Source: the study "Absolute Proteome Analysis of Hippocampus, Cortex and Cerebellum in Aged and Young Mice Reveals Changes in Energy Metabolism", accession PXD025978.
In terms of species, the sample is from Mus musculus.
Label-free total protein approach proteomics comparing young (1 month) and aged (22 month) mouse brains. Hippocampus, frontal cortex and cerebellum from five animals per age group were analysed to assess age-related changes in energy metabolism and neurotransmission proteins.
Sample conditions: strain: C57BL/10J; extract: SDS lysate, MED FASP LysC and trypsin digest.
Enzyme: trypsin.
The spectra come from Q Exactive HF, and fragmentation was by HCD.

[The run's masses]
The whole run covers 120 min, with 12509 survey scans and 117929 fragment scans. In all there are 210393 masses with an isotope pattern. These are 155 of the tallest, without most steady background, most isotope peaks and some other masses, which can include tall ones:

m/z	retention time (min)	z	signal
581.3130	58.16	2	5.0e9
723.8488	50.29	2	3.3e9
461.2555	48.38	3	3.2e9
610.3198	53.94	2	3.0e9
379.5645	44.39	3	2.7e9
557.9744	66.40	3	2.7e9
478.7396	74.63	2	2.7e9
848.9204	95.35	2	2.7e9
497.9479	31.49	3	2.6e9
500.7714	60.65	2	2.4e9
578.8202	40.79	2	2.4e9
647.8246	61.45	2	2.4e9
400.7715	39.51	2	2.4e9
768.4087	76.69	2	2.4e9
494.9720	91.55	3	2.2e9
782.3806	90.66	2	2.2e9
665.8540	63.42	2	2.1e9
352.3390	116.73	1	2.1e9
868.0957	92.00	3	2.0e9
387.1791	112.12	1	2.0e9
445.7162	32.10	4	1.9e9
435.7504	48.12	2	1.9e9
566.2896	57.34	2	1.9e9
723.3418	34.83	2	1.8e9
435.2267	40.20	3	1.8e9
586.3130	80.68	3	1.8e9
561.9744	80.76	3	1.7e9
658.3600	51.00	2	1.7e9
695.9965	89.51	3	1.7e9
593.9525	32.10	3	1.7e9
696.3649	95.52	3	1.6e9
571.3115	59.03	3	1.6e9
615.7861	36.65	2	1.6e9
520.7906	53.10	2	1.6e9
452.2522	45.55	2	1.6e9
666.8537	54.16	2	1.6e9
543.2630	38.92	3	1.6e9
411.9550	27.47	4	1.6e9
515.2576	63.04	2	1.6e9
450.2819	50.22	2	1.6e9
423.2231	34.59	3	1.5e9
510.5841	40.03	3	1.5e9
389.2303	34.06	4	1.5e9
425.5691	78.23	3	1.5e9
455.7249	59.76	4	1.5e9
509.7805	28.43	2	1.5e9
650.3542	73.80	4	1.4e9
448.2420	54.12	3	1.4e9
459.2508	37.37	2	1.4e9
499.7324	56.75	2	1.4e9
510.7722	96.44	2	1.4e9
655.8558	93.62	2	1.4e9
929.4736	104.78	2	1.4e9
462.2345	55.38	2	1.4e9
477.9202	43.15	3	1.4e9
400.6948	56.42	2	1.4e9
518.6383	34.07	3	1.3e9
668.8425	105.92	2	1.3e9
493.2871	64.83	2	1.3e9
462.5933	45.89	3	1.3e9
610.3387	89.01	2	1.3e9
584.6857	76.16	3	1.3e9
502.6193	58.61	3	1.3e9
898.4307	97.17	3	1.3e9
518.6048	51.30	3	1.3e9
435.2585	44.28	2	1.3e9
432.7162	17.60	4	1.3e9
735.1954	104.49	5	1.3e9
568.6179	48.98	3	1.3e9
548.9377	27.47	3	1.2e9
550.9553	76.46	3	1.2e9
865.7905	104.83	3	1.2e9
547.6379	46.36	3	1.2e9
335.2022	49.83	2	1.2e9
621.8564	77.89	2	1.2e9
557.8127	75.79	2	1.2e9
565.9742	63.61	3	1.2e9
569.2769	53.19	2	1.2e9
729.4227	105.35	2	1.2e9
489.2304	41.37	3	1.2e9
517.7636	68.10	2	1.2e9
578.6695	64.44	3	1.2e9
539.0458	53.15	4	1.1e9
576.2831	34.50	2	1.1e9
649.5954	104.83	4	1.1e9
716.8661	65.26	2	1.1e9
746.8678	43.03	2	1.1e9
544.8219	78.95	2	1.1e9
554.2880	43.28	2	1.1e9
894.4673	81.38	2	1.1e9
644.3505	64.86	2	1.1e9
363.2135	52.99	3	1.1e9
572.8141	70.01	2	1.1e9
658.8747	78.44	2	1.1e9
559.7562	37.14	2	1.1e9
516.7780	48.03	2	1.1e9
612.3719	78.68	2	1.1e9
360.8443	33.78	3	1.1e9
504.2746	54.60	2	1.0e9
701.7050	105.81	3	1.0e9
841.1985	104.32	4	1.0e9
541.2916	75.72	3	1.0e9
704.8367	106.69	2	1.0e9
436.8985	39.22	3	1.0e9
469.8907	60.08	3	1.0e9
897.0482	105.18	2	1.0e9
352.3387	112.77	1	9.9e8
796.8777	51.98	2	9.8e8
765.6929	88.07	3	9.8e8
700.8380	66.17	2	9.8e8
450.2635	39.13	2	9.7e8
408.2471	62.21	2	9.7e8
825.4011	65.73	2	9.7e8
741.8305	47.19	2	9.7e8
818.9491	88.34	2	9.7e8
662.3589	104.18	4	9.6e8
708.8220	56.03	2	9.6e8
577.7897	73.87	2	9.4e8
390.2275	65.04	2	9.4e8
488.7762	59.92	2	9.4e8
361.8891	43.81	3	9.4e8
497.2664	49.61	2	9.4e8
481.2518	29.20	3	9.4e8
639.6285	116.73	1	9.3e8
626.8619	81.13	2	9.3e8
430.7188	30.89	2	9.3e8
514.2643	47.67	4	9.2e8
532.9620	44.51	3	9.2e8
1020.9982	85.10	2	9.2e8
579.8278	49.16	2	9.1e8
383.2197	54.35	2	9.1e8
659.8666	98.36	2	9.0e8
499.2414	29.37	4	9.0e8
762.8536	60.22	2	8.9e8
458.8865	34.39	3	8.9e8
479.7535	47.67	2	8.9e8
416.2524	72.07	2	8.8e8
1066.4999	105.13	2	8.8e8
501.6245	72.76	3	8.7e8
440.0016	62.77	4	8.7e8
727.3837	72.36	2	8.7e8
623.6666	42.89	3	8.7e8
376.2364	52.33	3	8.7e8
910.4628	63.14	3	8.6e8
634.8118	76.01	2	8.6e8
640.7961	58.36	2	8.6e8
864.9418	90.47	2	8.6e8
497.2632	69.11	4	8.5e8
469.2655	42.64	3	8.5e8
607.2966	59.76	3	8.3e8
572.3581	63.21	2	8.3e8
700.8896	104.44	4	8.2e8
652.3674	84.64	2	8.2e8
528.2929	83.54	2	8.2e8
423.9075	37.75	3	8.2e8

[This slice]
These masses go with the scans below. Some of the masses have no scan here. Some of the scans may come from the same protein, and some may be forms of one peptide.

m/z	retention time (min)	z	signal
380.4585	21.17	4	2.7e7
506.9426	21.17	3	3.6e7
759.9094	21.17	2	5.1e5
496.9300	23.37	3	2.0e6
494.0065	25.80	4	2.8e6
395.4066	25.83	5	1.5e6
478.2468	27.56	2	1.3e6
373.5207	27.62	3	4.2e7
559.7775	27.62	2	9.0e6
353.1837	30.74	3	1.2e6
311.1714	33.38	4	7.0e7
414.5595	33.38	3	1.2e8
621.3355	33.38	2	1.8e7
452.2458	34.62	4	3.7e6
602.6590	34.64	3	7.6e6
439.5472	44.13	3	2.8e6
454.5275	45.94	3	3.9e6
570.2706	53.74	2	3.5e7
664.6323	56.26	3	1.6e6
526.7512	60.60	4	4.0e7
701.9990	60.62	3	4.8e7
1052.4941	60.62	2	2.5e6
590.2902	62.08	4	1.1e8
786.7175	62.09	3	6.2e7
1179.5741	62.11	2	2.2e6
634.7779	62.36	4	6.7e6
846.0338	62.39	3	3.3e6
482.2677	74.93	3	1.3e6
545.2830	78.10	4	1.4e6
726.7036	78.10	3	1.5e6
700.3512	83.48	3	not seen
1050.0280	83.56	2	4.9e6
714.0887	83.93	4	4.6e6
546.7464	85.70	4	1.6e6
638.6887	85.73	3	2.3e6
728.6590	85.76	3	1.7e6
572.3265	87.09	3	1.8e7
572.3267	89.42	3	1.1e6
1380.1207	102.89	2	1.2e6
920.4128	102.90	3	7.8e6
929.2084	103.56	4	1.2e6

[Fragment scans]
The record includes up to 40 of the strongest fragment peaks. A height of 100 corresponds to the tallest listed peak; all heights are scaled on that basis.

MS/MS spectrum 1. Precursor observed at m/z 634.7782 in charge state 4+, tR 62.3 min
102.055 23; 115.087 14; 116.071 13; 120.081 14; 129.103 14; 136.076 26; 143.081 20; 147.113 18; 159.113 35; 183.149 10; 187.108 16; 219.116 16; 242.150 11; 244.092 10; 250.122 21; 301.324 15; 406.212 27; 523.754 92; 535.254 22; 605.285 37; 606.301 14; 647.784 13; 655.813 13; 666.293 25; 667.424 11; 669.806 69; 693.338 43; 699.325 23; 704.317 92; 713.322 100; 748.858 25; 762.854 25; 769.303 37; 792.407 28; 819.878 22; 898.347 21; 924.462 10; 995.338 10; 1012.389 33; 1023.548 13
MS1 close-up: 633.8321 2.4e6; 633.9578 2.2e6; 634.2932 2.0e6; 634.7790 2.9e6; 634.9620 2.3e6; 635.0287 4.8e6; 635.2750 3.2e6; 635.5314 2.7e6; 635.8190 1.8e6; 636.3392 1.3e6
Best candidate: RPEGRTYADYESVNECMEGVCK
Reliability: confident
Fragment matches: E immonium = 102.06, y(1)-H2O = 129.10, Y immonium = 136.08, y(1) = 147.11, int(SV-CO) = 159.11, int(SV) = 187.11, int(NE) = 244.09, y(2) = 250.12, y(4) = 406.21, b(9)(2+) = 523.75, y(5) = 535.25, b(10)(2+) = 605.29, y(6) = 666.29, b(11)(2+) = 669.81, b(12)-H2O(2+) = 704.32, b(12)(2+) = 713.32, b(13)(2+) = 762.85, y(7) = 769.30, b(14)(2+) = 819.88, y(8) = 898.35, y(9) = 1012.39

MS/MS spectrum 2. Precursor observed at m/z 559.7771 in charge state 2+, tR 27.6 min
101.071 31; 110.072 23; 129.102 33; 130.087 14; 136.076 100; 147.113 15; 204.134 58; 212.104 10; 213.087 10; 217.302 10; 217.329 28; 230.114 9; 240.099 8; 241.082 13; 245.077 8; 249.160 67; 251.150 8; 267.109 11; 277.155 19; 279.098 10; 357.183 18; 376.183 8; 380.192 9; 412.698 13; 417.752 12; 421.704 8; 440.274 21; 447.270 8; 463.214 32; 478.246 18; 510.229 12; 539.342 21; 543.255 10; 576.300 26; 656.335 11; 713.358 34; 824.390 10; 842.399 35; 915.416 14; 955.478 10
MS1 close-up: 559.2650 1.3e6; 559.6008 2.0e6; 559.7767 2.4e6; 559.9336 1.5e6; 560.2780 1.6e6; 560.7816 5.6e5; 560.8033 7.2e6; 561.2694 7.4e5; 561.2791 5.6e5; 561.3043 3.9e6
Best candidate: YLEHLSGDGK
Reliability: confident
Fragment matches: H immonium = 110.07, y(1)-H2O = 129.10, y(1)-NH3 = 130.09, Y immonium = 136.08, y(1) = 147.11, y(2) = 204.13, a(2) = 249.16, int(HL) = 251.15, int(EH) = 267.11, b(2) = 277.16, y(7)(2+) = 357.18, y(4) = 376.18, int(LEH) = 380.19, y(8)-H2O(2+) = 412.70, y(8)(2+) = 421.70, y(5) = 463.21, y(9)(2+) = 478.25, b(4) = 543.26, y(6) = 576.30, b(5) = 656.34, y(7) = 713.36, y(8)-H2O = 824.39, y(8) = 842.40, b(8) = 915.42, y(9) = 955.48

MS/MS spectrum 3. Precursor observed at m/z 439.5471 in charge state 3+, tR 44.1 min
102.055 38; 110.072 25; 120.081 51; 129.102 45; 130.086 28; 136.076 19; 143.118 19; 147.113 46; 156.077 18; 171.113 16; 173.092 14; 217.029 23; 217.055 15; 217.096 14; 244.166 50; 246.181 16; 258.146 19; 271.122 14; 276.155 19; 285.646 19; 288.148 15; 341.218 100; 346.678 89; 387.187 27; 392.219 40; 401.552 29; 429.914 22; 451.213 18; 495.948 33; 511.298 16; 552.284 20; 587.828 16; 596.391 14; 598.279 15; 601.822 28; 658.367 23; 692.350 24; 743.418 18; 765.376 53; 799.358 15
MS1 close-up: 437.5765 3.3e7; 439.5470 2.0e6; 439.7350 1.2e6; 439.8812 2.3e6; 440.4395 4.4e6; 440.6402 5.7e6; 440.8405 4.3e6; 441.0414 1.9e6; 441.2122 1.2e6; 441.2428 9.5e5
Best candidate: MRYFSNIEEK
Reliability: confident
Fragment matches: E immonium = 102.06, F immonium = 120.08, y(1)-H2O = 129.10, y(1)-NH3 = 130.09, Y immonium = 136.08, y(1) = 147.11, y(2)-H2O = 258.15, b(2)-NH3 = 271.12, y(2) = 276.16, b(2) = 288.15, y(3)-H2O = 387.19, b(3) = 451.21, b(4) = 598.28, b(6) = 799.36

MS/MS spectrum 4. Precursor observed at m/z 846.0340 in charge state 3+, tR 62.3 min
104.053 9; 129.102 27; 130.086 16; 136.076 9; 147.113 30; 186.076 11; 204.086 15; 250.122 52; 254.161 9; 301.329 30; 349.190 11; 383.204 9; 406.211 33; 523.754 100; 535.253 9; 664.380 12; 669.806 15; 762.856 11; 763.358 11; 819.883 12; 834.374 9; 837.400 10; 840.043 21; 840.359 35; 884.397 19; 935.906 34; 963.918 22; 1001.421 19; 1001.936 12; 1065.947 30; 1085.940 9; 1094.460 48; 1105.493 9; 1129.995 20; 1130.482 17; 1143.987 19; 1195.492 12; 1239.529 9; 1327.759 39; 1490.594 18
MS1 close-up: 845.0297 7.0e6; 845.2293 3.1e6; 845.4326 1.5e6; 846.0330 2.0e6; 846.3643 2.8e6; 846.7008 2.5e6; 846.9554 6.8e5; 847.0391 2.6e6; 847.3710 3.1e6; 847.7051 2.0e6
The same neutral mass as scan 1, at another charge and at about the same time. The peaks in common include that scan's b(9)(2+), b(11)(2+), b(13)(2+), b(14)(2+), y(1), y(2), y(4) and y(5).
Best candidate: RPEGRTYADYESVNECMEGVCK
Reliability: confident
Fragment matches: M immonium = 104.05, y(1)-H2O = 129.10, y(1)-NH3 = 130.09, Y immonium = 136.08, y(1) = 147.11, y(2) = 250.12, b(2) = 254.16, y(3) = 349.19, b(3) = 383.20, y(4) = 406.21, b(9)(2+) = 523.75, y(5) = 535.25, b(11)(2+) = 669.81, b(13)(2+) = 762.86, b(13)(2+) isotope = 763.36, b(14)(2+) = 819.88, p-NH3(3+) = 840.36, b(15)(2+) = 884.40, b(16)(2+) = 935.91, b(17)(2+) = 1001.42, b(18)(2+) = 1065.95, b(19)-NH3(2+) = 1085.94, b(19)(2+) = 1094.46, b(20)(2+) = 1143.99, b(21)(2+) = 1195.49, y(13) = 1490.59

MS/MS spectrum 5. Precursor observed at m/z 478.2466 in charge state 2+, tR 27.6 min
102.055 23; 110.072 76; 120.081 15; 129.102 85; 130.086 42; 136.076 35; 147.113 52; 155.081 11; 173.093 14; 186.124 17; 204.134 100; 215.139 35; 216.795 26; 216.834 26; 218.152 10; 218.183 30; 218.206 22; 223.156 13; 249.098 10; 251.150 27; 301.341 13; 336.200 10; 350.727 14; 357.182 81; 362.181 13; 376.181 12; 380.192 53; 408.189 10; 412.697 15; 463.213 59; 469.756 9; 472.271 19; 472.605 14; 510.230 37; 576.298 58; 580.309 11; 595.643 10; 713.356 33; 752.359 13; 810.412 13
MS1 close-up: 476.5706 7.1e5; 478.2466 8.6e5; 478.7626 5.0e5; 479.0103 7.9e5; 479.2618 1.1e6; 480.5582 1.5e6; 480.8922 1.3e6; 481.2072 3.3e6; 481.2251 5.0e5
Against scan 2, the neutral mass is about 163.06 Da lighter. The peaks in common include scan 2's y(1), y(2), y(4), y(5), y(6), y(7) and y(7)(2+). Shifted by that mass: scan 2's b(4) to 380.19 (b(3) here), b(8) to 752.36 (b(7) here).
Best candidate: LEHLSGDGK
Reliability: confident
Fragment matches: E immonium = 102.06, H immonium = 110.07, y(1)-H2O = 129.10, y(1)-NH3 = 130.09, y(1) = 147.11, y(2)-H2O = 186.12, y(2) = 204.13, a(2) = 215.14, int(HL-CO) = 223.16, int(HL) = 251.15, y(7)(2+) = 357.18, b(3)-H2O = 362.18, y(4) = 376.18, b(3) = 380.19, y(8)-H2O(2+) = 412.70, y(5) = 463.21, y(6) = 576.30, b(5) = 580.31, y(7) = 713.36, b(7) = 752.36

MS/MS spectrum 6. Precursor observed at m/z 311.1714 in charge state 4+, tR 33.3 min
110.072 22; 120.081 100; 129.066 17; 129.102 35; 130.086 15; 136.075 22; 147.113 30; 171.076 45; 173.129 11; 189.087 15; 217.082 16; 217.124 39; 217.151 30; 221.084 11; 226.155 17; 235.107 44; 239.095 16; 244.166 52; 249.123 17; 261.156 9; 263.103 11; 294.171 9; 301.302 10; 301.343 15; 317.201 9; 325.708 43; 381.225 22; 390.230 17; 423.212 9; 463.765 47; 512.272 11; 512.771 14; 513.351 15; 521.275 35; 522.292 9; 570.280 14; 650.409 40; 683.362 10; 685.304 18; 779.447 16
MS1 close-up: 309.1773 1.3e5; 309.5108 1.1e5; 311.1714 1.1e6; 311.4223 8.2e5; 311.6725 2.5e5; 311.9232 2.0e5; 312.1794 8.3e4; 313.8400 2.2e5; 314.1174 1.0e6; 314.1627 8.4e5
Best candidate: VTDFEHRIPK
Reliability: confident
Fragment matches: H immonium = 110.07, F immonium = 120.08, y(1)-H2O = 129.10, y(1)-NH3 = 130.09, y(1) = 147.11, a(2) = 173.13, int(TD-CO) = 189.09, int(TD) = 217.08, y(2)-H2O = 226.16, int(DF-CO) = 235.11, y(2) = 244.17, int(DF) = 263.10, y(5)(2+) = 325.71, y(6)-H2O(2+) = 381.23, y(6)(2+) = 390.23, int(EHR) = 423.21, y(7)(2+) = 463.77, y(8)-H2O(2+) = 512.27, y(8)-NH3(2+) = 512.77, y(4) = 513.35, y(8)(2+) = 521.28, int(FEHR) = 570.28, y(5) = 650.41, y(6) = 779.45

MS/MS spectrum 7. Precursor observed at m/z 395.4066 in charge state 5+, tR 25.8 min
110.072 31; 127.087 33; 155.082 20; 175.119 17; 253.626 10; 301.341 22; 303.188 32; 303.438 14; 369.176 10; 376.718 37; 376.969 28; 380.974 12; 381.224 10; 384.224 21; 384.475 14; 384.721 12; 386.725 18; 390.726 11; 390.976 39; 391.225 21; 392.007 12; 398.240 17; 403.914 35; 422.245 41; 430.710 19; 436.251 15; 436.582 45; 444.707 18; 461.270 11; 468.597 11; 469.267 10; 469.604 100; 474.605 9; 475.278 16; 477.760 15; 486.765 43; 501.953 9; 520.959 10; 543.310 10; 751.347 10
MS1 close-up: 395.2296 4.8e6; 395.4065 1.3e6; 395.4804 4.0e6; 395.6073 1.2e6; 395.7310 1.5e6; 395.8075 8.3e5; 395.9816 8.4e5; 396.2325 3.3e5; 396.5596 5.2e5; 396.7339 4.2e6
Best candidate: EREHQAHLEALARAGER
Reliability: probable
Fragment matches: H immonium = 110.07, y(1) = 175.12, y(7)(2+) = 386.73, y(8)(2+) = 422.25, b(7)(2+) = 444.71, y(9)-H2O(2+) = 477.76, y(9)(2+) = 486.77, y(10)(2+) = 543.31, b(6) = 751.35

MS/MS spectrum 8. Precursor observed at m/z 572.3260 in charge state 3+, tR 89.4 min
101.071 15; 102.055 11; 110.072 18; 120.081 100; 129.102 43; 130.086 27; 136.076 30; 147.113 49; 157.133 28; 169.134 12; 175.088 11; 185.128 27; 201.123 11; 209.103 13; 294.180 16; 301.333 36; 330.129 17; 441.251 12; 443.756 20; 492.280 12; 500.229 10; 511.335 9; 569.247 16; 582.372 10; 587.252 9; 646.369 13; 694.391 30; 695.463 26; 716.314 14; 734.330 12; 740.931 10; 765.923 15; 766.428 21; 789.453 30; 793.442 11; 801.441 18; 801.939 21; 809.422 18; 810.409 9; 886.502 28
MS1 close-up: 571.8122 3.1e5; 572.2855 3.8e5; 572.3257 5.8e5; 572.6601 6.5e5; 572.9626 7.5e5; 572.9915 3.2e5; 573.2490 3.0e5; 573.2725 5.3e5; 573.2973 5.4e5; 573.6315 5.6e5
Best candidate: IALRIQPNDGPVFFK
Reliability: confident
Fragment matches: Q immonium = 101.07, F immonium = 120.08, y(1)-H2O = 129.10, y(1)-NH3 = 130.09, y(1) = 147.11, a(2) = 157.13, b(2) = 185.13, y(2) = 294.18, y(3) = 441.25, int(LRIQ) = 511.34, y(6) = 694.39, b(6) = 695.46, y(13)(2+) = 765.92, y(13)(2+) isotope = 766.43, y(14)(2+) = 801.44, y(14)(2+) isotope = 801.94, y(7) = 809.42

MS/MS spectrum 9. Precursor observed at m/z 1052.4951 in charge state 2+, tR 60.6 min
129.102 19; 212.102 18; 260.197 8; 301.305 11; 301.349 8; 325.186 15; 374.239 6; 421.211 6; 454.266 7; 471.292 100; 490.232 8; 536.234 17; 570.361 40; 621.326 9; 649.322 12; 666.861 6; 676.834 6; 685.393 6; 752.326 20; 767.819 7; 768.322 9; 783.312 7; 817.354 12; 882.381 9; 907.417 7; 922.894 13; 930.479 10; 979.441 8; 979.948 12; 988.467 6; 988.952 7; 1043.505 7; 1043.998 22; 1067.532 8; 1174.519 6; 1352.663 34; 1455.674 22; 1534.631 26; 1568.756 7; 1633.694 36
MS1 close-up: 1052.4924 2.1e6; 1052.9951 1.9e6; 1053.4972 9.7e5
Best candidate: KYEDICPSTHNMDVPNIK
Reliability: confident
Fragment matches: y(1)-H2O = 129.10, int(PN) = 212.10, y(2) = 260.20, int(PNI) = 325.19, y(3) = 374.24, b(3) = 421.21, y(4)-NH3 = 454.27, y(4) = 471.29, b(4) = 536.23, y(5) = 570.36, a(5) = 621.33, b(5) = 649.32, y(12)(2+) = 676.83, y(6) = 685.39, b(6) = 752.33, b(13)(2+) = 767.82, b(13)(2+) isotope = 768.32, b(14)(2+) = 817.35, b(16)(2+) = 922.89, y(8) = 930.48, b(17)(2+) = 979.44, b(17)(2+) isotope = 979.95, y(9) = 1067.53, b(10) = 1174.52, y(12) = 1352.66, y(13) = 1455.67, b(13) = 1534.63, y(14) = 1568.76, b(14) = 1633.69

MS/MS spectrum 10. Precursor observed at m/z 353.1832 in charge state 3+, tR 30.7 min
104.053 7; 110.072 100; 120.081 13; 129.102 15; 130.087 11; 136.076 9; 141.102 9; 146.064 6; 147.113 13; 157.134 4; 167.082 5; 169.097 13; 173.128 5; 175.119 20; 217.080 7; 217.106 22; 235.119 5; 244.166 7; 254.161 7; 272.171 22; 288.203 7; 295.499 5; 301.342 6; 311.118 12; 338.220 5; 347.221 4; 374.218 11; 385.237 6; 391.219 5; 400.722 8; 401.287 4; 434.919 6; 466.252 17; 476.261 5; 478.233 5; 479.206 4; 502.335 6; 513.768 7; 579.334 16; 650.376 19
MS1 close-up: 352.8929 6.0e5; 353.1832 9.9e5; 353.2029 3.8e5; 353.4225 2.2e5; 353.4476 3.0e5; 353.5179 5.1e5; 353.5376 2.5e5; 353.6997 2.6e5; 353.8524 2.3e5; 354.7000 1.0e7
Best candidate: (ac)-MHPALGHPR
Reliability: confident
Fragment matches: M immonium = 104.05, H immonium = 110.07, int(PA-CO) = 141.10, a(1) = 146.06, int(PA) = 169.10, y(1) = 175.12, int(HP) = 235.12, y(2)-H2O = 254.16, y(2) = 272.17, y(8)(3+) = 295.50, b(2) = 311.12, y(7)(2+) = 374.22, y(3)-H2O = 391.22, y(4) = 466.25, int(PALGH) = 476.26, b(4) = 479.21, y(5) = 579.33, y(6) = 650.38

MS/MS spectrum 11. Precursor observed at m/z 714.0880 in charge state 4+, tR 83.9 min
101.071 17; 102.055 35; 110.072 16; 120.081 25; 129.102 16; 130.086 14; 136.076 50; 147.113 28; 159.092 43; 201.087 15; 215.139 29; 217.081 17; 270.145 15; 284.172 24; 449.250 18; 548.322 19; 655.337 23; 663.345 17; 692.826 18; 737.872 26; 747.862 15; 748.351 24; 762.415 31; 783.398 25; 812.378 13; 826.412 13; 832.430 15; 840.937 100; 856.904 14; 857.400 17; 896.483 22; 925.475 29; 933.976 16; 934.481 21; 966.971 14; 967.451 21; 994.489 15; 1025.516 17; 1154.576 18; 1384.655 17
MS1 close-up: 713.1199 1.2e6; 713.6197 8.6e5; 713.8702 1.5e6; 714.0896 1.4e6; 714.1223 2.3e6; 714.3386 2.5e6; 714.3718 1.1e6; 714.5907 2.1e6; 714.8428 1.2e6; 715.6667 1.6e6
Best candidate: VPTHIVDYSEAEQTEEELQEEIHK
Reliability: confident
Fragment matches: Q immonium = 101.07, E immonium = 102.06, H immonium = 110.07, y(1)-H2O = 129.10, y(1)-NH3 = 130.09, Y immonium = 136.08, y(1) = 147.11, int(EA) = 201.09, int(SE) = 217.08, y(2) = 284.17, int(PTHI) = 449.25, b(5) = 548.32, y(5) = 655.34, int(PTHIVD) = 663.35, y(11)(2+) = 692.83, y(12)-H2O(2+) = 747.86, y(12)-NH3(2+) = 748.35, b(7) = 762.42, y(6) = 783.40, y(13)-H2O(2+) = 812.38, y(14)(2+) = 856.90, y(14)(2+) isotope = 857.40, y(7) = 896.48, b(8) = 925.48, b(9)-H2O = 994.49, y(8) = 1025.52, y(9) = 1154.58, y(11) = 1384.66

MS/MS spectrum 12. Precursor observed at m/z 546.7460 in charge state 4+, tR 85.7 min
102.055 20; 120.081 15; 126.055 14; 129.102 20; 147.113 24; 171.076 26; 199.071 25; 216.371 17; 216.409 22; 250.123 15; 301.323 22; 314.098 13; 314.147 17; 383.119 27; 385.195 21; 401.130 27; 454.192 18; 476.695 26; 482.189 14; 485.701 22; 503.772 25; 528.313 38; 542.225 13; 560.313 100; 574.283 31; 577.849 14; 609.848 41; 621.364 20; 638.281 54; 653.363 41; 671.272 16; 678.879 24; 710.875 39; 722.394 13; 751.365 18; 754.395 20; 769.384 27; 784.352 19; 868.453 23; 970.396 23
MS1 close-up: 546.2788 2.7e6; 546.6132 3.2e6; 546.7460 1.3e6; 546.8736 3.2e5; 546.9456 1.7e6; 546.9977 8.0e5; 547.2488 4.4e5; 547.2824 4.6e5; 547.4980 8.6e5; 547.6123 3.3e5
Best candidate: RDHCQWGSPFSVIEYECK
Reliability: probable
Fragment matches: E immonium = 102.06, F immonium = 120.08, y(1)-H2O = 129.10, y(1) = 147.11, y(2) = 250.12, b(8)-H2O(2+) = 476.70, b(8)(2+) = 485.70, y(4) = 542.23, y(16)(3+) = 638.28, y(5) = 671.27, y(6) = 784.35, b(8) = 970.40

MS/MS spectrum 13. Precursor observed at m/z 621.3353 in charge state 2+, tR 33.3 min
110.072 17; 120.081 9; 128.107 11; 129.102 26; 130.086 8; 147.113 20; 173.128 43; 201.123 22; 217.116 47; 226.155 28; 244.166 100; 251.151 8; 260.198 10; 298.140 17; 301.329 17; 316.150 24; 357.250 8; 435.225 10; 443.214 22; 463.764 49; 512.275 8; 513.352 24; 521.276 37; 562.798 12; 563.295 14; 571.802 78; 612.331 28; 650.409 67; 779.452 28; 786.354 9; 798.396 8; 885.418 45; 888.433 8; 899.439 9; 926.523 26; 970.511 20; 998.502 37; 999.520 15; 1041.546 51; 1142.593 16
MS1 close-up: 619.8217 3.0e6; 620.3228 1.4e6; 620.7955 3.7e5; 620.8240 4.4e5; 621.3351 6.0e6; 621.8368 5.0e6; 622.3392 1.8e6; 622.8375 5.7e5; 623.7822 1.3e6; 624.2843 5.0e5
Same neutral mass as scan 6, in a different charge state and at about the same time. Recurring here: scan 6's y(1), y(2), y(4), y(5), y(6), y(7)(2+) and y(8)(2+).
Best candidate: VTDFEHRIPK
Reliability: confident
Fragment matches: H immonium = 110.07, F immonium = 120.08, y(1)-H2O = 129.10, y(1)-NH3 = 130.09, y(1) = 147.11, a(2) = 173.13, b(2) = 201.12, y(2)-H2O = 226.16, y(2) = 244.17, b(3)-H2O = 298.14, b(3) = 316.15, y(3) = 357.25, b(7)(2+) = 443.21, y(7)(2+) = 463.76, y(8)-H2O(2+) = 512.28, y(4) = 513.35, y(8)(2+) = 521.28, y(9)-H2O(2+) = 562.80, y(9)-H2O(2+) isotope = 563.30, y(9)(2+) = 571.80, p-H2O(2+) = 612.33, y(5) = 650.41, y(6) = 779.45, b(7) = 885.42, y(7) = 926.52, a(8) = 970.51, b(8) = 998.50, y(8) = 1041.55, y(9) = 1142.59

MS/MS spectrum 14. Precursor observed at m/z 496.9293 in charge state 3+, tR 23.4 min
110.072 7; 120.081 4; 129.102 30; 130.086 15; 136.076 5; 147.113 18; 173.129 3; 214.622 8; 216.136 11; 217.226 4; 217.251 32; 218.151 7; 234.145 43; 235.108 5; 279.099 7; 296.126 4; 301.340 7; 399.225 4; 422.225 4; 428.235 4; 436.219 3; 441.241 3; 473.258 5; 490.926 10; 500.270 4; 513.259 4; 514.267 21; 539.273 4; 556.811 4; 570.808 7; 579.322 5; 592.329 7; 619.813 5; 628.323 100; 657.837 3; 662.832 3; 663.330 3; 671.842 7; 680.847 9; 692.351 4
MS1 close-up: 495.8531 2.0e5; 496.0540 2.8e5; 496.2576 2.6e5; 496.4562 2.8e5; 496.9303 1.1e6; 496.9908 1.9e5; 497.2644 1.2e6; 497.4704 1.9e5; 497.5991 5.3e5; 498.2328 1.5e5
Best candidate: RRDQIQTELDSK
Reliability: confident
Fragment matches: y(1)-H2O = 129.10, y(1)-NH3 = 130.09, y(1) = 147.11, b(3)(2+) = 214.62, y(2)-H2O = 216.14, y(2) = 234.15, b(6)(2+) = 399.23, b(3) = 428.24, b(7)-NH3(2+) = 441.24, p-H2O(3+) = 490.93, b(8)(2+) = 514.27, b(4)-NH3 = 539.27, b(9)(2+) = 570.81, b(10)-NH3(2+) = 619.81, b(10)(2+) = 628.32, y(11)-H2O(2+) = 657.84, b(11)-H2O(2+) = 662.83, b(11)-NH3(2+) = 663.33, b(11)(2+) = 671.84, y(6) = 692.35

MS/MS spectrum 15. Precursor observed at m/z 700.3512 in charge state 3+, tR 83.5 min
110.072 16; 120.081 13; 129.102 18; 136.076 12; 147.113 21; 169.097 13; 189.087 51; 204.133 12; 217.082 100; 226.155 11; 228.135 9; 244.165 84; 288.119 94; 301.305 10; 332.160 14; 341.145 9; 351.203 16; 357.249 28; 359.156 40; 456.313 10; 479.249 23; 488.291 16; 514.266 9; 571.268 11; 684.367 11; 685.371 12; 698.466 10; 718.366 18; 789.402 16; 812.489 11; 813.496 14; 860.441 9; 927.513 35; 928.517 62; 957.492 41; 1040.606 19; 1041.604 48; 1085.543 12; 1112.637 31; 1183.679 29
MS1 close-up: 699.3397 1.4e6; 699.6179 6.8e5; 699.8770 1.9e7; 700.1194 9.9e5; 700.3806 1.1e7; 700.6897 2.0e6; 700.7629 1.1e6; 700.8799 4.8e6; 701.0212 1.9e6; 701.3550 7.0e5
Best candidate: SNCNVAVINVGAPAAGMNAAVR
Reliability: possible
Fragment matches: y(10)(2+) = 479.25, y(7) = 718.37, y(8) = 789.40, y(9) = 860.44, y(10) = 957.49, y(12) = 1085.54

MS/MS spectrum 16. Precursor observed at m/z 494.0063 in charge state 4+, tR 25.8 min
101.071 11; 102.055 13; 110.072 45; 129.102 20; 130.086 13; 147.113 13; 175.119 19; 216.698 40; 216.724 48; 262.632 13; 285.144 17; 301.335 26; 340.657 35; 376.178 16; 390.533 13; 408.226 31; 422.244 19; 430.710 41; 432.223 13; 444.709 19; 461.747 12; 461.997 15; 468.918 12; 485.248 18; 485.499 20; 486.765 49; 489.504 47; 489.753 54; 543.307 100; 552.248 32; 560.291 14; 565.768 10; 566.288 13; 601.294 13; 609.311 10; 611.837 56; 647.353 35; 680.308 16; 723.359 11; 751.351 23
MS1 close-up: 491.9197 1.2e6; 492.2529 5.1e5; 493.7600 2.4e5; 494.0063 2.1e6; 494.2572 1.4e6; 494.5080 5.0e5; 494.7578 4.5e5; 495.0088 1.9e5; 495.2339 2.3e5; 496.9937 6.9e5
Same neutral mass as scan 7, in a different charge state and at about the same time. Shared peaks include scan 7's b(6), b(7)(2+), y(1), y(8)(2+), y(9)(2+) and y(10)(2+).
Best candidate: EREHQAHLEALARAGER
Reliability: confident
Fragment matches: Q immonium = 101.07, a(1) = 102.06, H immonium = 110.07, y(1) = 175.12, b(5)(2+) = 340.66, b(6)(2+) = 376.18, y(11)(3+) = 408.23, y(8)(2+) = 422.24, y(4) = 432.22, b(7)(2+) = 444.71, y(16)(4+) = 461.75, y(16)(4+) isotope = 462.00, y(9)(2+) = 486.77, p-H2O(4+) = 489.50, p-NH3(4+) = 489.75, y(10)(2+) = 543.31, b(4) = 552.25, b(9)(2+) = 565.77, b(10)(2+) = 601.29, y(11)(2+) = 611.84, y(12)(2+) = 647.35, b(5) = 680.31, a(6) = 723.36, b(6) = 751.35

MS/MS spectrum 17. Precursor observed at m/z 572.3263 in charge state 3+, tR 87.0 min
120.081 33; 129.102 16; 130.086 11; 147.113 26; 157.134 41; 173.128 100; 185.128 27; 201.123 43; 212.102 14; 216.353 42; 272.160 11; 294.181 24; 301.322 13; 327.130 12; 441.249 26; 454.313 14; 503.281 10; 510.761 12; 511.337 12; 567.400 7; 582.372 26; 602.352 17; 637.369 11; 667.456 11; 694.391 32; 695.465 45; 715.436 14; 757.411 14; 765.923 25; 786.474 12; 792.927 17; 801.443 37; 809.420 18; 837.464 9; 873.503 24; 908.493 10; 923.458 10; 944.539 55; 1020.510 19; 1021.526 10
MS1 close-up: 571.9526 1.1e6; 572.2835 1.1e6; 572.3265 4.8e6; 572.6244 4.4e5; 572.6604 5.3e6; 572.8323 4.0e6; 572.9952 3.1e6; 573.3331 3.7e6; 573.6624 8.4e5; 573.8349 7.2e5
The same precursor as scan 8, but 2 min earlier. Recurring here: scan 8's b(2), y(1), y(2), y(3), y(6), y(7), y(13)(2+) and y(14)(2+).
Best candidate: IALRIQPNDGPVFFK
Reliability: confident
Fragment matches: F immonium = 120.08, y(1)-H2O = 129.10, y(1)-NH3 = 130.09, y(1) = 147.11, a(2) = 157.13, b(2) = 185.13, int(PN) = 212.10, y(2) = 294.18, int(PND) = 327.13, y(3) = 441.25, b(4) = 454.31, y(9)(2+) = 510.76, int(LRIQ) = 511.34, b(5) = 567.40, y(5) = 637.37, y(6) = 694.39, y(13)-NH3(2+) = 757.41, y(13)(2+) = 765.92, y(14)-NH3(2+) = 792.93, y(14)(2+) = 801.44, y(7) = 809.42, y(8) = 923.46, y(9) = 1020.51

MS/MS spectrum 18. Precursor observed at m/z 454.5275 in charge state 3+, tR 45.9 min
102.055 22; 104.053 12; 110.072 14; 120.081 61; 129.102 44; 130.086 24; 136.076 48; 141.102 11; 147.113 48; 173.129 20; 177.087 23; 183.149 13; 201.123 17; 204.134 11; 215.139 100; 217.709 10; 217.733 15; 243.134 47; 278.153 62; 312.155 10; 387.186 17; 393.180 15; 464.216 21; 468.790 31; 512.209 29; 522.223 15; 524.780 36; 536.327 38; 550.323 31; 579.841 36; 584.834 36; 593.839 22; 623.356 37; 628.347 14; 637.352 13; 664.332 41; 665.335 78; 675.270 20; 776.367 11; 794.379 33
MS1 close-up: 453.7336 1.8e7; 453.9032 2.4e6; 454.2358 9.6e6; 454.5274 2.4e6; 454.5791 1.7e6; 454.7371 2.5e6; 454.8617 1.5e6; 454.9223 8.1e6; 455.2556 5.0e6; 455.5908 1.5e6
Best candidate: EERDYFDEMK
Reliability: probable
Fragment matches: a(1) = 102.06, M immonium = 104.05, F immonium = 120.08, y(1)-H2O = 129.10, y(1)-NH3 = 130.09, Y immonium = 136.08, y(1) = 147.11, y(2) = 278.15, b(4)-H2O = 512.21, y(4) = 522.22, b(5)-H2O = 675.27

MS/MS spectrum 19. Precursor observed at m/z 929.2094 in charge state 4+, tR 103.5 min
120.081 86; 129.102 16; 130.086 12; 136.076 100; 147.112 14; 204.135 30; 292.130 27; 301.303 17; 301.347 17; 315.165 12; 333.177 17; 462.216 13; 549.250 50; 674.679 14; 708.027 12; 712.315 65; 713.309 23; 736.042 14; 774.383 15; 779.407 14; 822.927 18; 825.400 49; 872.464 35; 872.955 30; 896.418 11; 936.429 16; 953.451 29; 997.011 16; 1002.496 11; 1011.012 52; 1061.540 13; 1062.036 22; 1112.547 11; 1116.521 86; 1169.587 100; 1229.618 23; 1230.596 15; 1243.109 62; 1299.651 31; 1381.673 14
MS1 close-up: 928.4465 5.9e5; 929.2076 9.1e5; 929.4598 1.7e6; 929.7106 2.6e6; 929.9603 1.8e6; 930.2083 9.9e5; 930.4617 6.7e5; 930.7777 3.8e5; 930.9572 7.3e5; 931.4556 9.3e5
Best candidate: TSIQRGLVLRNESCSVNYTTDFIYQLYSEEGK
Reliability: confident
Fragment matches: F immonium = 120.08, y(1)-H2O = 129.10, y(1)-NH3 = 130.09, Y immonium = 136.08, y(1) = 147.11, y(2) = 204.14, int(YQ) = 292.13, y(3)-H2O = 315.17, y(3) = 333.18, y(4) = 462.22, y(5) = 549.25, b(19)(3+) = 708.03, y(6) = 712.32, b(14)(2+) = 779.41, b(15)(2+) = 822.93, y(7) = 825.40, b(16)(2+) = 872.46, y(8)-NH3 = 936.43, y(8) = 953.45, b(18)-NH3(2+) = 1002.50, b(18)(2+) = 1011.01, b(19)(2+) = 1061.54, b(19)(2+) isotope = 1062.04, y(9) = 1116.52, b(21)(2+) = 1169.59, b(22)(2+) = 1243.11, b(23)(2+) = 1299.65

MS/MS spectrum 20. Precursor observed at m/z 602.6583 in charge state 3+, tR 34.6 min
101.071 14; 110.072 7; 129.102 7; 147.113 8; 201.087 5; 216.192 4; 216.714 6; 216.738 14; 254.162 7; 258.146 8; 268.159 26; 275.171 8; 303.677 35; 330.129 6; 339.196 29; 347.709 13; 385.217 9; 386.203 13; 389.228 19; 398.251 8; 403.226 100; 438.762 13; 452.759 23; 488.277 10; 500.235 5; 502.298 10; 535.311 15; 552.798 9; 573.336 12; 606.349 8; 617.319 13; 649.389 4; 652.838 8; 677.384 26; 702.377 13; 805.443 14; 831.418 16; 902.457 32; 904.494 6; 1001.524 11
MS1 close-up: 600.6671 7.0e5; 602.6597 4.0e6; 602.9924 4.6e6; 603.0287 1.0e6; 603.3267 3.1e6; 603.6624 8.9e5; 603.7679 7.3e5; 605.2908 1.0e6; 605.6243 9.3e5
Best candidate: RLQHAAQVAEEAVQQK
Reliability: confident
Fragment matches: Q immonium = 101.07, H immonium = 110.07, y(1)-H2O = 129.10, y(1) = 147.11, int(AE) = 201.09, y(2)-NH3 = 258.15, b(4)(2+) = 268.16, y(2) = 275.17, b(5)(2+) = 303.68, int(AEE) = 330.13, b(6)(2+) = 339.20, y(3)-H2O = 385.22, y(3)-NH3 = 386.20, b(3) = 398.25, y(3) = 403.23, b(8)(2+) = 452.76, b(9)(2+) = 488.28, y(4) = 502.30, b(4) = 535.31, b(10)(2+) = 552.80, y(5) = 573.34, b(5) = 606.35, b(11)(2+) = 617.32, a(6) = 649.39, b(12)(2+) = 652.84, b(6) = 677.38, y(6) = 702.38, b(7) = 805.44, y(7) = 831.42, y(8) = 902.46, y(9) = 1001.52

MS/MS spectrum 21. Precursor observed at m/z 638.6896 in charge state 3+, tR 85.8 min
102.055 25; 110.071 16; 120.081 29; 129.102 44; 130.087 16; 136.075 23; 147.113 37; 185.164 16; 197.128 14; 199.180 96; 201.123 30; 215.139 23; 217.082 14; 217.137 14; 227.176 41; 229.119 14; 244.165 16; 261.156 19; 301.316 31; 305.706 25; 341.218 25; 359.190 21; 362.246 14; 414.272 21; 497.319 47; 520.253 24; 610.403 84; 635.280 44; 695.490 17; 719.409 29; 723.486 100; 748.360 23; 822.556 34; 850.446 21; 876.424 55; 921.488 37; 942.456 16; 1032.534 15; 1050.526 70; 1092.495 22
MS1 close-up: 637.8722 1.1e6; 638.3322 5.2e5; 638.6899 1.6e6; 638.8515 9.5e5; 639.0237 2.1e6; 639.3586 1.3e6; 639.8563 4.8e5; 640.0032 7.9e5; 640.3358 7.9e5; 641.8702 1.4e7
Best candidate: RLNIIIVSEGAIDMQNK
Reliability: confident
Fragment matches: E immonium = 102.06, y(1)-H2O = 129.10, y(1)-NH3 = 130.09, y(1) = 147.11, int(II-CO) = 199.18, int(ID-CO) = 201.12, int(SE) = 217.08, int(II) = 227.18, int(ID) = 229.12, y(2) = 261.16, b(5)(2+) = 305.71, int(LNI) = 341.22, b(6)(2+) = 362.25, b(4) = 497.32, y(4) = 520.25, b(5) = 610.40, y(5) = 635.28, a(6) = 695.49, b(6) = 723.49, y(6) = 748.36, b(7) = 822.56, y(8) = 876.42, y(10) = 1092.50

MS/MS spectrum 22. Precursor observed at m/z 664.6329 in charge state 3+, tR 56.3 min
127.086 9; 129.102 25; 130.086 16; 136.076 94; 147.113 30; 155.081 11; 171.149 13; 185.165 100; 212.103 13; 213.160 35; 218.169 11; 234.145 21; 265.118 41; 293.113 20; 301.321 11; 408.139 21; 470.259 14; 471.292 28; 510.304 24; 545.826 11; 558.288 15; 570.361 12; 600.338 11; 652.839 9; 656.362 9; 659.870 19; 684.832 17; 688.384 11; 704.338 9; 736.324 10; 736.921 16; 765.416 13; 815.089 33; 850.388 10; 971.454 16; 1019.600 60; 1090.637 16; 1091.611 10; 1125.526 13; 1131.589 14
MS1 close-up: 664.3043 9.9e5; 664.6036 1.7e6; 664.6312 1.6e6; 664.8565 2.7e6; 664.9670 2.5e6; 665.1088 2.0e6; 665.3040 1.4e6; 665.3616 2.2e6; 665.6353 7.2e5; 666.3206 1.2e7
Best candidate: YEDICPSTHNM(ox)DVPNIK
Reliability: probable
Fragment matches: y(1)-H2O = 129.10, y(1)-NH3 = 130.09, Y immonium = 136.08, y(1) = 147.11, a(2) = 265.12, b(2) = 293.11, b(3) = 408.14, y(4) = 471.29, y(5) = 570.36, y(12)(2+) = 684.83, y(15)(2+) = 850.39

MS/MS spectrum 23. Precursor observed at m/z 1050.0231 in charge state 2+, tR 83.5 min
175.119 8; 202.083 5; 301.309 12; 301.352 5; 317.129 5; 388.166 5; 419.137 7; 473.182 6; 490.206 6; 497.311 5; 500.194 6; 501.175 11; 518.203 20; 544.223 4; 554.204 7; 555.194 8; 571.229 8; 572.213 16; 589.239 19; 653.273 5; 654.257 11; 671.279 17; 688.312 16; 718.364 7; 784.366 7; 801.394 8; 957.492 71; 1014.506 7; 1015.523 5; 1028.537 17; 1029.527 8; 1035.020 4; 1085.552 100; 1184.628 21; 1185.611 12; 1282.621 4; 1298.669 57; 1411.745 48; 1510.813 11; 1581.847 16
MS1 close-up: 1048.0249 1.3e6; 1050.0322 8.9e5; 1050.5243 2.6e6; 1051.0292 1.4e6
Best candidate: SNCNVAVINVGAPAAGMNAAVR
Reliability: confident
Fragment matches: y(1) = 175.12, b(2) = 202.08, int(CNV) = 317.13, int(CNVA) = 388.17, b(4) = 419.14, a(5) = 490.21, b(5)-H2O = 500.19, b(5)-NH3 = 501.18, b(5) = 518.20, b(6)-H2O = 571.23, b(6)-NH3 = 572.21, b(6) = 589.24, b(7)-NH3 = 671.28, b(7) = 688.31, y(7) = 718.36, b(8)-NH3 = 784.37, b(8) = 801.39, y(10) = 957.49, b(10) = 1014.51, y(11) = 1028.54, y(12) = 1085.55, y(13) = 1184.63, y(14) = 1298.67, y(15) = 1411.75, y(16) = 1510.81, y(17) = 1581.85

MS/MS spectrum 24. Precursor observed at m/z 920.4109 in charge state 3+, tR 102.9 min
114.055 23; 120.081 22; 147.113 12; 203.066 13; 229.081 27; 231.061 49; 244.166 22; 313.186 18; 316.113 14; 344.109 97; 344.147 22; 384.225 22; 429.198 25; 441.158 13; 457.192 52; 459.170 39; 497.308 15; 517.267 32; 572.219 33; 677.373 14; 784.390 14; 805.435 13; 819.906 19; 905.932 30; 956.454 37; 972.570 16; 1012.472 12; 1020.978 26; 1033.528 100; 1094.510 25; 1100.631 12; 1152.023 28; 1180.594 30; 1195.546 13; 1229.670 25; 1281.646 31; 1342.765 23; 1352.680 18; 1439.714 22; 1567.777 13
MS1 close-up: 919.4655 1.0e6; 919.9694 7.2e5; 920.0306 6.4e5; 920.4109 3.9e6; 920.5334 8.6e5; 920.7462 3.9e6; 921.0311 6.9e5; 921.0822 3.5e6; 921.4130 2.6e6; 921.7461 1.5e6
Best candidate: (ac)-ADDLDFETGDAGASATFPMQCSALRK
Reliability: confident
Fragment matches: b(1) = 114.06, F immonium = 120.08, y(1) = 147.11, int(DD-CO) = 203.07, b(2) = 229.08, int(DD) = 231.06, a(3) = 316.11, b(3) = 344.11, int(DDL) = 344.15, a(4) = 429.20, b(4) = 457.19, int(DDLD) = 459.17, y(9)(2+) = 517.27, b(5) = 572.22, y(6) = 677.37, y(15)(2+) = 784.39, y(7) = 805.44, y(16)(2+) = 819.91, y(18)(2+) = 905.93, y(19)(2+) = 956.45, y(20)-NH3(2+) = 1012.47, y(20)(2+) = 1020.98, y(9) = 1033.53, y(21)(2+) = 1094.51, y(22)(2+) = 1152.02, y(10) = 1180.59, y(11) = 1281.65, y(12) = 1352.68, y(13) = 1439.71, y(15) = 1567.78

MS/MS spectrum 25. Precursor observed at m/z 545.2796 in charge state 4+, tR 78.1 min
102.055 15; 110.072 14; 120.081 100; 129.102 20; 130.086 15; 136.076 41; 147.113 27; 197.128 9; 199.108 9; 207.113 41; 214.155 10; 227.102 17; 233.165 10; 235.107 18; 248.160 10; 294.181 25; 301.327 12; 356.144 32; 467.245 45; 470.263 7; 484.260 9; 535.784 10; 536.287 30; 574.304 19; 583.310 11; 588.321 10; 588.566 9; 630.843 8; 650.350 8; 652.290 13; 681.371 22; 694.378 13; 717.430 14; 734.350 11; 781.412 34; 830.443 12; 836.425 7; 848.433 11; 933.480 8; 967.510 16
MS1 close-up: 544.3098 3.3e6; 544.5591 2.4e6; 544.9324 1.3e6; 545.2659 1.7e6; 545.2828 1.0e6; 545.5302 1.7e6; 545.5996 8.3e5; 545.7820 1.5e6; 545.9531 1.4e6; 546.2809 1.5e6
Best candidate: FLNRIADHPTLTFNEDFK
Reliability: probable
Fragment matches: E immonium = 102.06, H immonium = 110.07, F immonium = 120.08, y(1)-H2O = 129.10, y(1)-NH3 = 130.09, y(1) = 147.11, int(PT) = 199.11, a(2) = 233.17, y(2) = 294.18, b(8)(2+) = 484.26, b(10)-H2O(2+) = 574.30, b(10)(2+) = 583.31, b(11)-H2O(2+) = 630.84, y(5) = 652.29, b(12)-H2O(2+) = 681.37, b(7) = 830.44, b(8) = 967.51

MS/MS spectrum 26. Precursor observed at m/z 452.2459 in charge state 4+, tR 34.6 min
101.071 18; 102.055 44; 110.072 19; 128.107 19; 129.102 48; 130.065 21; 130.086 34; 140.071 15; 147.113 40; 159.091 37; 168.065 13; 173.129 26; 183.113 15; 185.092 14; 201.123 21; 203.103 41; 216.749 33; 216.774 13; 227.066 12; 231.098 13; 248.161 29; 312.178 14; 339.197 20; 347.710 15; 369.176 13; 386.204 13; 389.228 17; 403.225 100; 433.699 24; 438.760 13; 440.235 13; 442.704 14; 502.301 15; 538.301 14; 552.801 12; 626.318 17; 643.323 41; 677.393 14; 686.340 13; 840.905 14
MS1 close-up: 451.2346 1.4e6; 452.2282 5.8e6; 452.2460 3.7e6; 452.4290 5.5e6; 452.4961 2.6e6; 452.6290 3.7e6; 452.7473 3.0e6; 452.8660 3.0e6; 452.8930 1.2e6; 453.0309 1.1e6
Same neutral mass as scan 20, in a different charge state and at about the same time. The peaks in common include that scan's b(6), b(6)(2+), b(10)(2+), y(1), y(3) and y(4).
Best candidate: RLQHAAQVAEEAVQQK
Reliability: probable
Fragment matches: Q immonium = 101.07, E immonium = 102.06, H immonium = 110.07, y(1)-H2O = 129.10, y(1)-NH3 = 130.09, y(1) = 147.11, b(6)(2+) = 339.20, y(3)-NH3 = 386.20, y(3) = 403.23, y(4) = 502.30, b(10)(2+) = 552.80, b(6) = 677.39

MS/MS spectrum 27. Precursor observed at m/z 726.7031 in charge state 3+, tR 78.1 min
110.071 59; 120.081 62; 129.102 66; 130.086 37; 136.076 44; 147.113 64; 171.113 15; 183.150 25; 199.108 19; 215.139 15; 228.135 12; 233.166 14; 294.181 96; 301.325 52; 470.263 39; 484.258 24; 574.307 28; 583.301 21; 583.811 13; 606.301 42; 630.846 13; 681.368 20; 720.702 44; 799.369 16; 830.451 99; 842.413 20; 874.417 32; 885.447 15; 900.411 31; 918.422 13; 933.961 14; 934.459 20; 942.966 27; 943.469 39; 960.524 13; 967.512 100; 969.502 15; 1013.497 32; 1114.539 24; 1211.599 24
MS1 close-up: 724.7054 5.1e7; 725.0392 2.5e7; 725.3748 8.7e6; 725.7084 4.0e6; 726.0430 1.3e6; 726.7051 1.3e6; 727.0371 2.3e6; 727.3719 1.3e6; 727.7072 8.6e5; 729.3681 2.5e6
Same neutral mass as scan 25, at another charge and at about the same time. Shared peaks include scan 25's b(7), b(8), b(8)(2+), y(1) and y(2).
Best candidate: FLNRIADHPTLTFNEDFK
Reliability: confident
Fragment matches: H immonium = 110.07, F immonium = 120.08, y(1)-H2O = 129.10, y(1)-NH3 = 130.09, y(1) = 147.11, int(PT-CO) = 171.11, int(PT) = 199.11, int(TL) = 215.14, int(LN) = 228.14, a(2) = 233.17, y(2) = 294.18, b(8)(2+) = 484.26, b(10)-H2O(2+) = 574.31, y(10)(2+) = 606.30, b(11)-H2O(2+) = 630.85, b(12)-H2O(2+) = 681.37, p-H2O(3+) = 720.70, y(6) = 799.37, b(7) = 830.45, b(15)(2+) = 885.45, y(7) = 900.41, b(16)-H2O(2+) = 933.96, b(16)-NH3(2+) = 934.46, b(16)(2+) = 942.97, b(16)(2+) isotope = 943.47, b(8) = 967.51, y(8) = 1013.50, y(9) = 1114.54, y(10) = 1211.60

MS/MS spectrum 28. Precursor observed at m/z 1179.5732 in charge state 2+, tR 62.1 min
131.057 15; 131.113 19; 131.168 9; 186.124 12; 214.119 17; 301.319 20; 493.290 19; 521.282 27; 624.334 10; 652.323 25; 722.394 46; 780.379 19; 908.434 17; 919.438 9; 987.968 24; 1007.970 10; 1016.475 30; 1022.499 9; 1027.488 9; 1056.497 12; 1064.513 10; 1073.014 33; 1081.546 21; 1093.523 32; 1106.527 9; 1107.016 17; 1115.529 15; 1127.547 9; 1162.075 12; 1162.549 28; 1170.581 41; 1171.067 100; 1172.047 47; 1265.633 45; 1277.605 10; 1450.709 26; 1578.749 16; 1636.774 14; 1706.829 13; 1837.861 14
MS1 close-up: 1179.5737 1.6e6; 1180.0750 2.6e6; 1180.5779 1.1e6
Best candidate: NVLGHMQQGGAPSPFDRNFGTK
Reliability: confident
Fragment matches: a(2) = 186.12, b(2) = 214.12, a(5) = 493.29, b(5) = 521.28, a(6) = 624.33, b(6) = 652.32, y(6) = 722.39, b(7) = 780.38, b(8) = 908.43, y(17)(2+) = 919.44, y(18)(2+) = 987.97, y(19)-NH3(2+) = 1007.97, y(19)(2+) = 1016.48, b(10) = 1022.50, b(19)(2+) = 1027.49, y(9)-NH3 = 1064.51, y(20)(2+) = 1073.01, y(9) = 1081.55, b(11) = 1093.52, b(21)(2+) = 1106.53, p-H2O(2+) = 1170.58, p-NH3(2+) = 1171.07, y(11) = 1265.63, b(13) = 1277.61, y(14) = 1450.71, y(15) = 1578.75, b(16) = 1636.77, y(16) = 1706.83, y(17) = 1837.86

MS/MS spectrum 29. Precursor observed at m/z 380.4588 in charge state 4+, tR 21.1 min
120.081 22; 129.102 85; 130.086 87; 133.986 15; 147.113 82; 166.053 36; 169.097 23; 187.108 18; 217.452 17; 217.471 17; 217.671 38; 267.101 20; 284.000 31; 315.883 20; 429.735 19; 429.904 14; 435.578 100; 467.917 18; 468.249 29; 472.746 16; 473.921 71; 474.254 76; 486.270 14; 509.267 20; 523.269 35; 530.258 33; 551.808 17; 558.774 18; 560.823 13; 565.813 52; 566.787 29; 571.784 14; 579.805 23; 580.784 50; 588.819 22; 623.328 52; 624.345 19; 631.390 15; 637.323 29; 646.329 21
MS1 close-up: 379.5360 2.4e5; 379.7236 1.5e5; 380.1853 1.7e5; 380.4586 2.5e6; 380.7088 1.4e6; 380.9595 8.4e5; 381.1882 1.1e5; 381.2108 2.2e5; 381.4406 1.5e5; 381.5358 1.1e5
Best candidate: VDGQRFGQNRTIK
Reliability: probable
Fragment matches: F immonium = 120.08, y(1)-H2O = 129.10, y(1)-NH3 = 130.09, y(1) = 147.11, a(2) = 187.11, y(11)(3+) = 435.58, y(12)(3+) = 473.92, y(12)(3+) isotope = 474.25, y(9)-NH3(2+) = 551.81, y(5) = 631.39

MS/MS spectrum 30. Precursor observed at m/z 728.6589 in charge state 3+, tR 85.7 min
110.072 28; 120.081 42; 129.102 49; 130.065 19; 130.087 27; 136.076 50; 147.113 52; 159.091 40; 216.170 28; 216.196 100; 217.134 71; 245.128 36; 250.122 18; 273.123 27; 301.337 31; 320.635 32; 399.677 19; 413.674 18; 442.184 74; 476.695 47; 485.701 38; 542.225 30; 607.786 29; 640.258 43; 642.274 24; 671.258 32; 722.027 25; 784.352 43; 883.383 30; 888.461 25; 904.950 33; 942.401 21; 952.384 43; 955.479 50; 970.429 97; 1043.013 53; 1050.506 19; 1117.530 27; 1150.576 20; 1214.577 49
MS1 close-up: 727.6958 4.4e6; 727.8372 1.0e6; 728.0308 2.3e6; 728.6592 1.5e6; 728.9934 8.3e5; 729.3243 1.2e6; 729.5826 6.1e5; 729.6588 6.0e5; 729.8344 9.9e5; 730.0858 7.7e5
Same neutral mass as scan 12, at another charge and at about the same time. Recurring here: scan 12's b(8)(2+), y(1), y(2), y(4) and y(6).
Best candidate: RDHCQWGSPFSVIEYECK
Reliability: confident
Fragment matches: H immonium = 110.07, F immonium = 120.08, y(1)-H2O = 129.10, y(1)-NH3 = 130.09, Y immonium = 136.08, y(1) = 147.11, W immonium = 159.09, int(PF-CO) = 217.13, int(PF) = 245.13, y(2) = 250.12, b(5)(2+) = 320.64, b(6)(2+) = 413.67, b(7)(2+) = 442.18, b(8)-H2O(2+) = 476.70, b(8)(2+) = 485.70, y(4) = 542.23, y(10)(2+) = 607.79, b(5) = 640.26, b(11)-H2O(2+) = 642.27, y(6) = 784.35, b(8)-H2O = 952.38, y(9) = 1117.53, y(10) = 1214.58

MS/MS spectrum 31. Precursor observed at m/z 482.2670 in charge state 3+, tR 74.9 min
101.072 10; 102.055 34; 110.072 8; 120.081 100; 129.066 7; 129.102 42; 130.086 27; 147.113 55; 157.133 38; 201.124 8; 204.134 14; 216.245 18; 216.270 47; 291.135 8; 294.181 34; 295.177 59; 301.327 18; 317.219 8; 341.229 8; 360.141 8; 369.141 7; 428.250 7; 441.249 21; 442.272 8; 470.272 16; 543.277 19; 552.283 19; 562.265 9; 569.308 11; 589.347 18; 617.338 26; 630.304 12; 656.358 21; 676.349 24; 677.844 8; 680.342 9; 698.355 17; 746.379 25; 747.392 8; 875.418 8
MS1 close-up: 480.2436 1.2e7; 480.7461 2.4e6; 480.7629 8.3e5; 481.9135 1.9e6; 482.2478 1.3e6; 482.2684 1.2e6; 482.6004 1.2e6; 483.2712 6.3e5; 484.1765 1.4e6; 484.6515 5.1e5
Best candidate: KADIDLLTEEIGK
Reliability: confident
Fragment matches: E immonium = 102.06, y(1)-H2O = 129.10, y(1)-NH3 = 130.09, y(1) = 147.11, y(2) = 204.13, y(3) = 317.22, int(TEE) = 360.14, b(4) = 428.25, b(5) = 543.28, b(6) = 656.36, y(6) = 676.35
Likely co-fragmented peptide: ALREFEEQFFK/3 at m/z 481.91, with y(2) = 294.18, b(3) = 341.23, y(3) = 441.25, b(4) = 470.27, y(4) = 569.31, b(5) = 617.34, y(5) = 698.36, b(6) = 746.38

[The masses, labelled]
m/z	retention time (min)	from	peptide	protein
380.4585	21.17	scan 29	VDGQRFGQNRTIK	Cnrip1
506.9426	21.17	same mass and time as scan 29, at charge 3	VDGQRFGQNRTIK	Cnrip1
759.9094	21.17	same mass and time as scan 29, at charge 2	VDGQRFGQNRTIK	Cnrip1
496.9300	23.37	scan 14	RRDQIQTELDSK	Snx7
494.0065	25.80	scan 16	EREHQAHLEALARAGER	Ccdc177
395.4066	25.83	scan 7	EREHQAHLEALARAGER	Ccdc177
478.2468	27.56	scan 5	LEHLSGDGK	Pfkp
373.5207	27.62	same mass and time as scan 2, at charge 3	YLEHLSGDGK	Pfkp
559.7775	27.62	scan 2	YLEHLSGDGK	Pfkp
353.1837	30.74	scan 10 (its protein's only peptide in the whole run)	(ac)-MHPALGHPR	Tmem121b (rests on one peptide)
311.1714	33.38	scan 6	VTDFEHRIPK	Pfkp
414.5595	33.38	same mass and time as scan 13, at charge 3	VTDFEHRIPK	Pfkp
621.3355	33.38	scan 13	VTDFEHRIPK	Pfkp
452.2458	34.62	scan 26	RLQHAAQVAEEAVQQK	Ccdc177
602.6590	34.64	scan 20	RLQHAAQVAEEAVQQK	Ccdc177
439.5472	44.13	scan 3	MRYFSNIEEK	Hscb
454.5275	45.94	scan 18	EERDYFDEMK	Snx7
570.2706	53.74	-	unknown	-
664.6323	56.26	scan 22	YEDICPSTHNM(ox)DVPNIK	Eif5a (or a close relative)
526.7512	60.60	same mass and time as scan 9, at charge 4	KYEDICPSTHNMDVPNIK	Eif5a (or a close relative)
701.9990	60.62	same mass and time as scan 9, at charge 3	KYEDICPSTHNMDVPNIK	Eif5a (or a close relative)
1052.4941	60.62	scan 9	KYEDICPSTHNMDVPNIK	Eif5a (or a close relative)
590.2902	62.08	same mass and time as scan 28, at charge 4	NVLGHMQQGGAPSPFDRNFGTK	Pfkp
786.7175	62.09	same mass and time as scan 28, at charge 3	NVLGHMQQGGAPSPFDRNFGTK	Pfkp
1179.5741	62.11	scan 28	NVLGHMQQGGAPSPFDRNFGTK	Pfkp
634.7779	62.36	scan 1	RPEGRTYADYESVNECMEGVCK	Erh
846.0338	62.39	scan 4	RPEGRTYADYESVNECMEGVCK	Erh
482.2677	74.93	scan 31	KADIDLLTEEIGK	Snx7
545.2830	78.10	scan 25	FLNRIADHPTLTFNEDFK	Snx7
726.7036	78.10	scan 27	FLNRIADHPTLTFNEDFK	Snx7
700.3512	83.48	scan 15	SNCNVAVINVGAPAAGMNAAVR (uncertain)	Pfkp, if the peptide is right
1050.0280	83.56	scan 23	SNCNVAVINVGAPAAGMNAAVR	Pfkp
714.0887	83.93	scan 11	VPTHIVDYSEAEQTEEELQEEIHK	Rhot2
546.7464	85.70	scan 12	RDHCQWGSPFSVIEYECK	Cnrip1
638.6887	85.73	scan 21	RLNIIIVSEGAIDMQNK	Pfkp
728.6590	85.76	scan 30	RDHCQWGSPFSVIEYECK	Cnrip1
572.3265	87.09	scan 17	IALRIQPNDGPVFFK	Cnrip1
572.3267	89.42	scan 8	IALRIQPNDGPVFFK	Cnrip1
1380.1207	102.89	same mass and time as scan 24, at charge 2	(ac)-ADDLDFETGDAGASATFPMQCSALRK	Eif5a
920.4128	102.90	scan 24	(ac)-ADDLDFETGDAGASATFPMQCSALRK	Eif5a
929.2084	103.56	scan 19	TSIQRGLVLRNESCSVNYTTDFIYQLYSEEGK	Pfkp

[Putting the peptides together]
- Scans 2, 5, 6, 13, 19, 21, 23 and 28: 7 peptides of ATP-dependent 6-phosphofructokinase, platelet type (Pfkp, Q9WUA3). These scans cover residues 15-24, 264-280, 408-429, 627-658, 666-687 and 737-746 of its 784 residues. Scan 15 may belong here too.
- Scans 7, 16, 20 and 26: 2 peptides of Coiled-coil domain-containing protein 177 (Ccdc177, Q3UHB8). These scans cover residues 577-609 of its 706 residues.
- Scans 8, 12, 17, 29 and 30: 3 peptides of CB1 cannabinoid receptor-interacting protein 1 (Cnrip1, Q5M8N0). These scans cover residues 12-39 and 131-148 of its 164 residues.
- Scans 9, 22 and 24: 3 peptides of Eukaryotic translation initiation factor 5A-1 (Eif5a, P63242). These scans cover residues 2-27 and 68-85 of its 154 residues. 2 of the peptides could also come from a close relative.
- Scans 14, 18, 25, 27 and 31: 4 peptides of Sorting nexin-7 (Snx7, Q9CY18). These scans cover residues 124-141, 213-222, 287-298 and 306-318 of its 387 residues.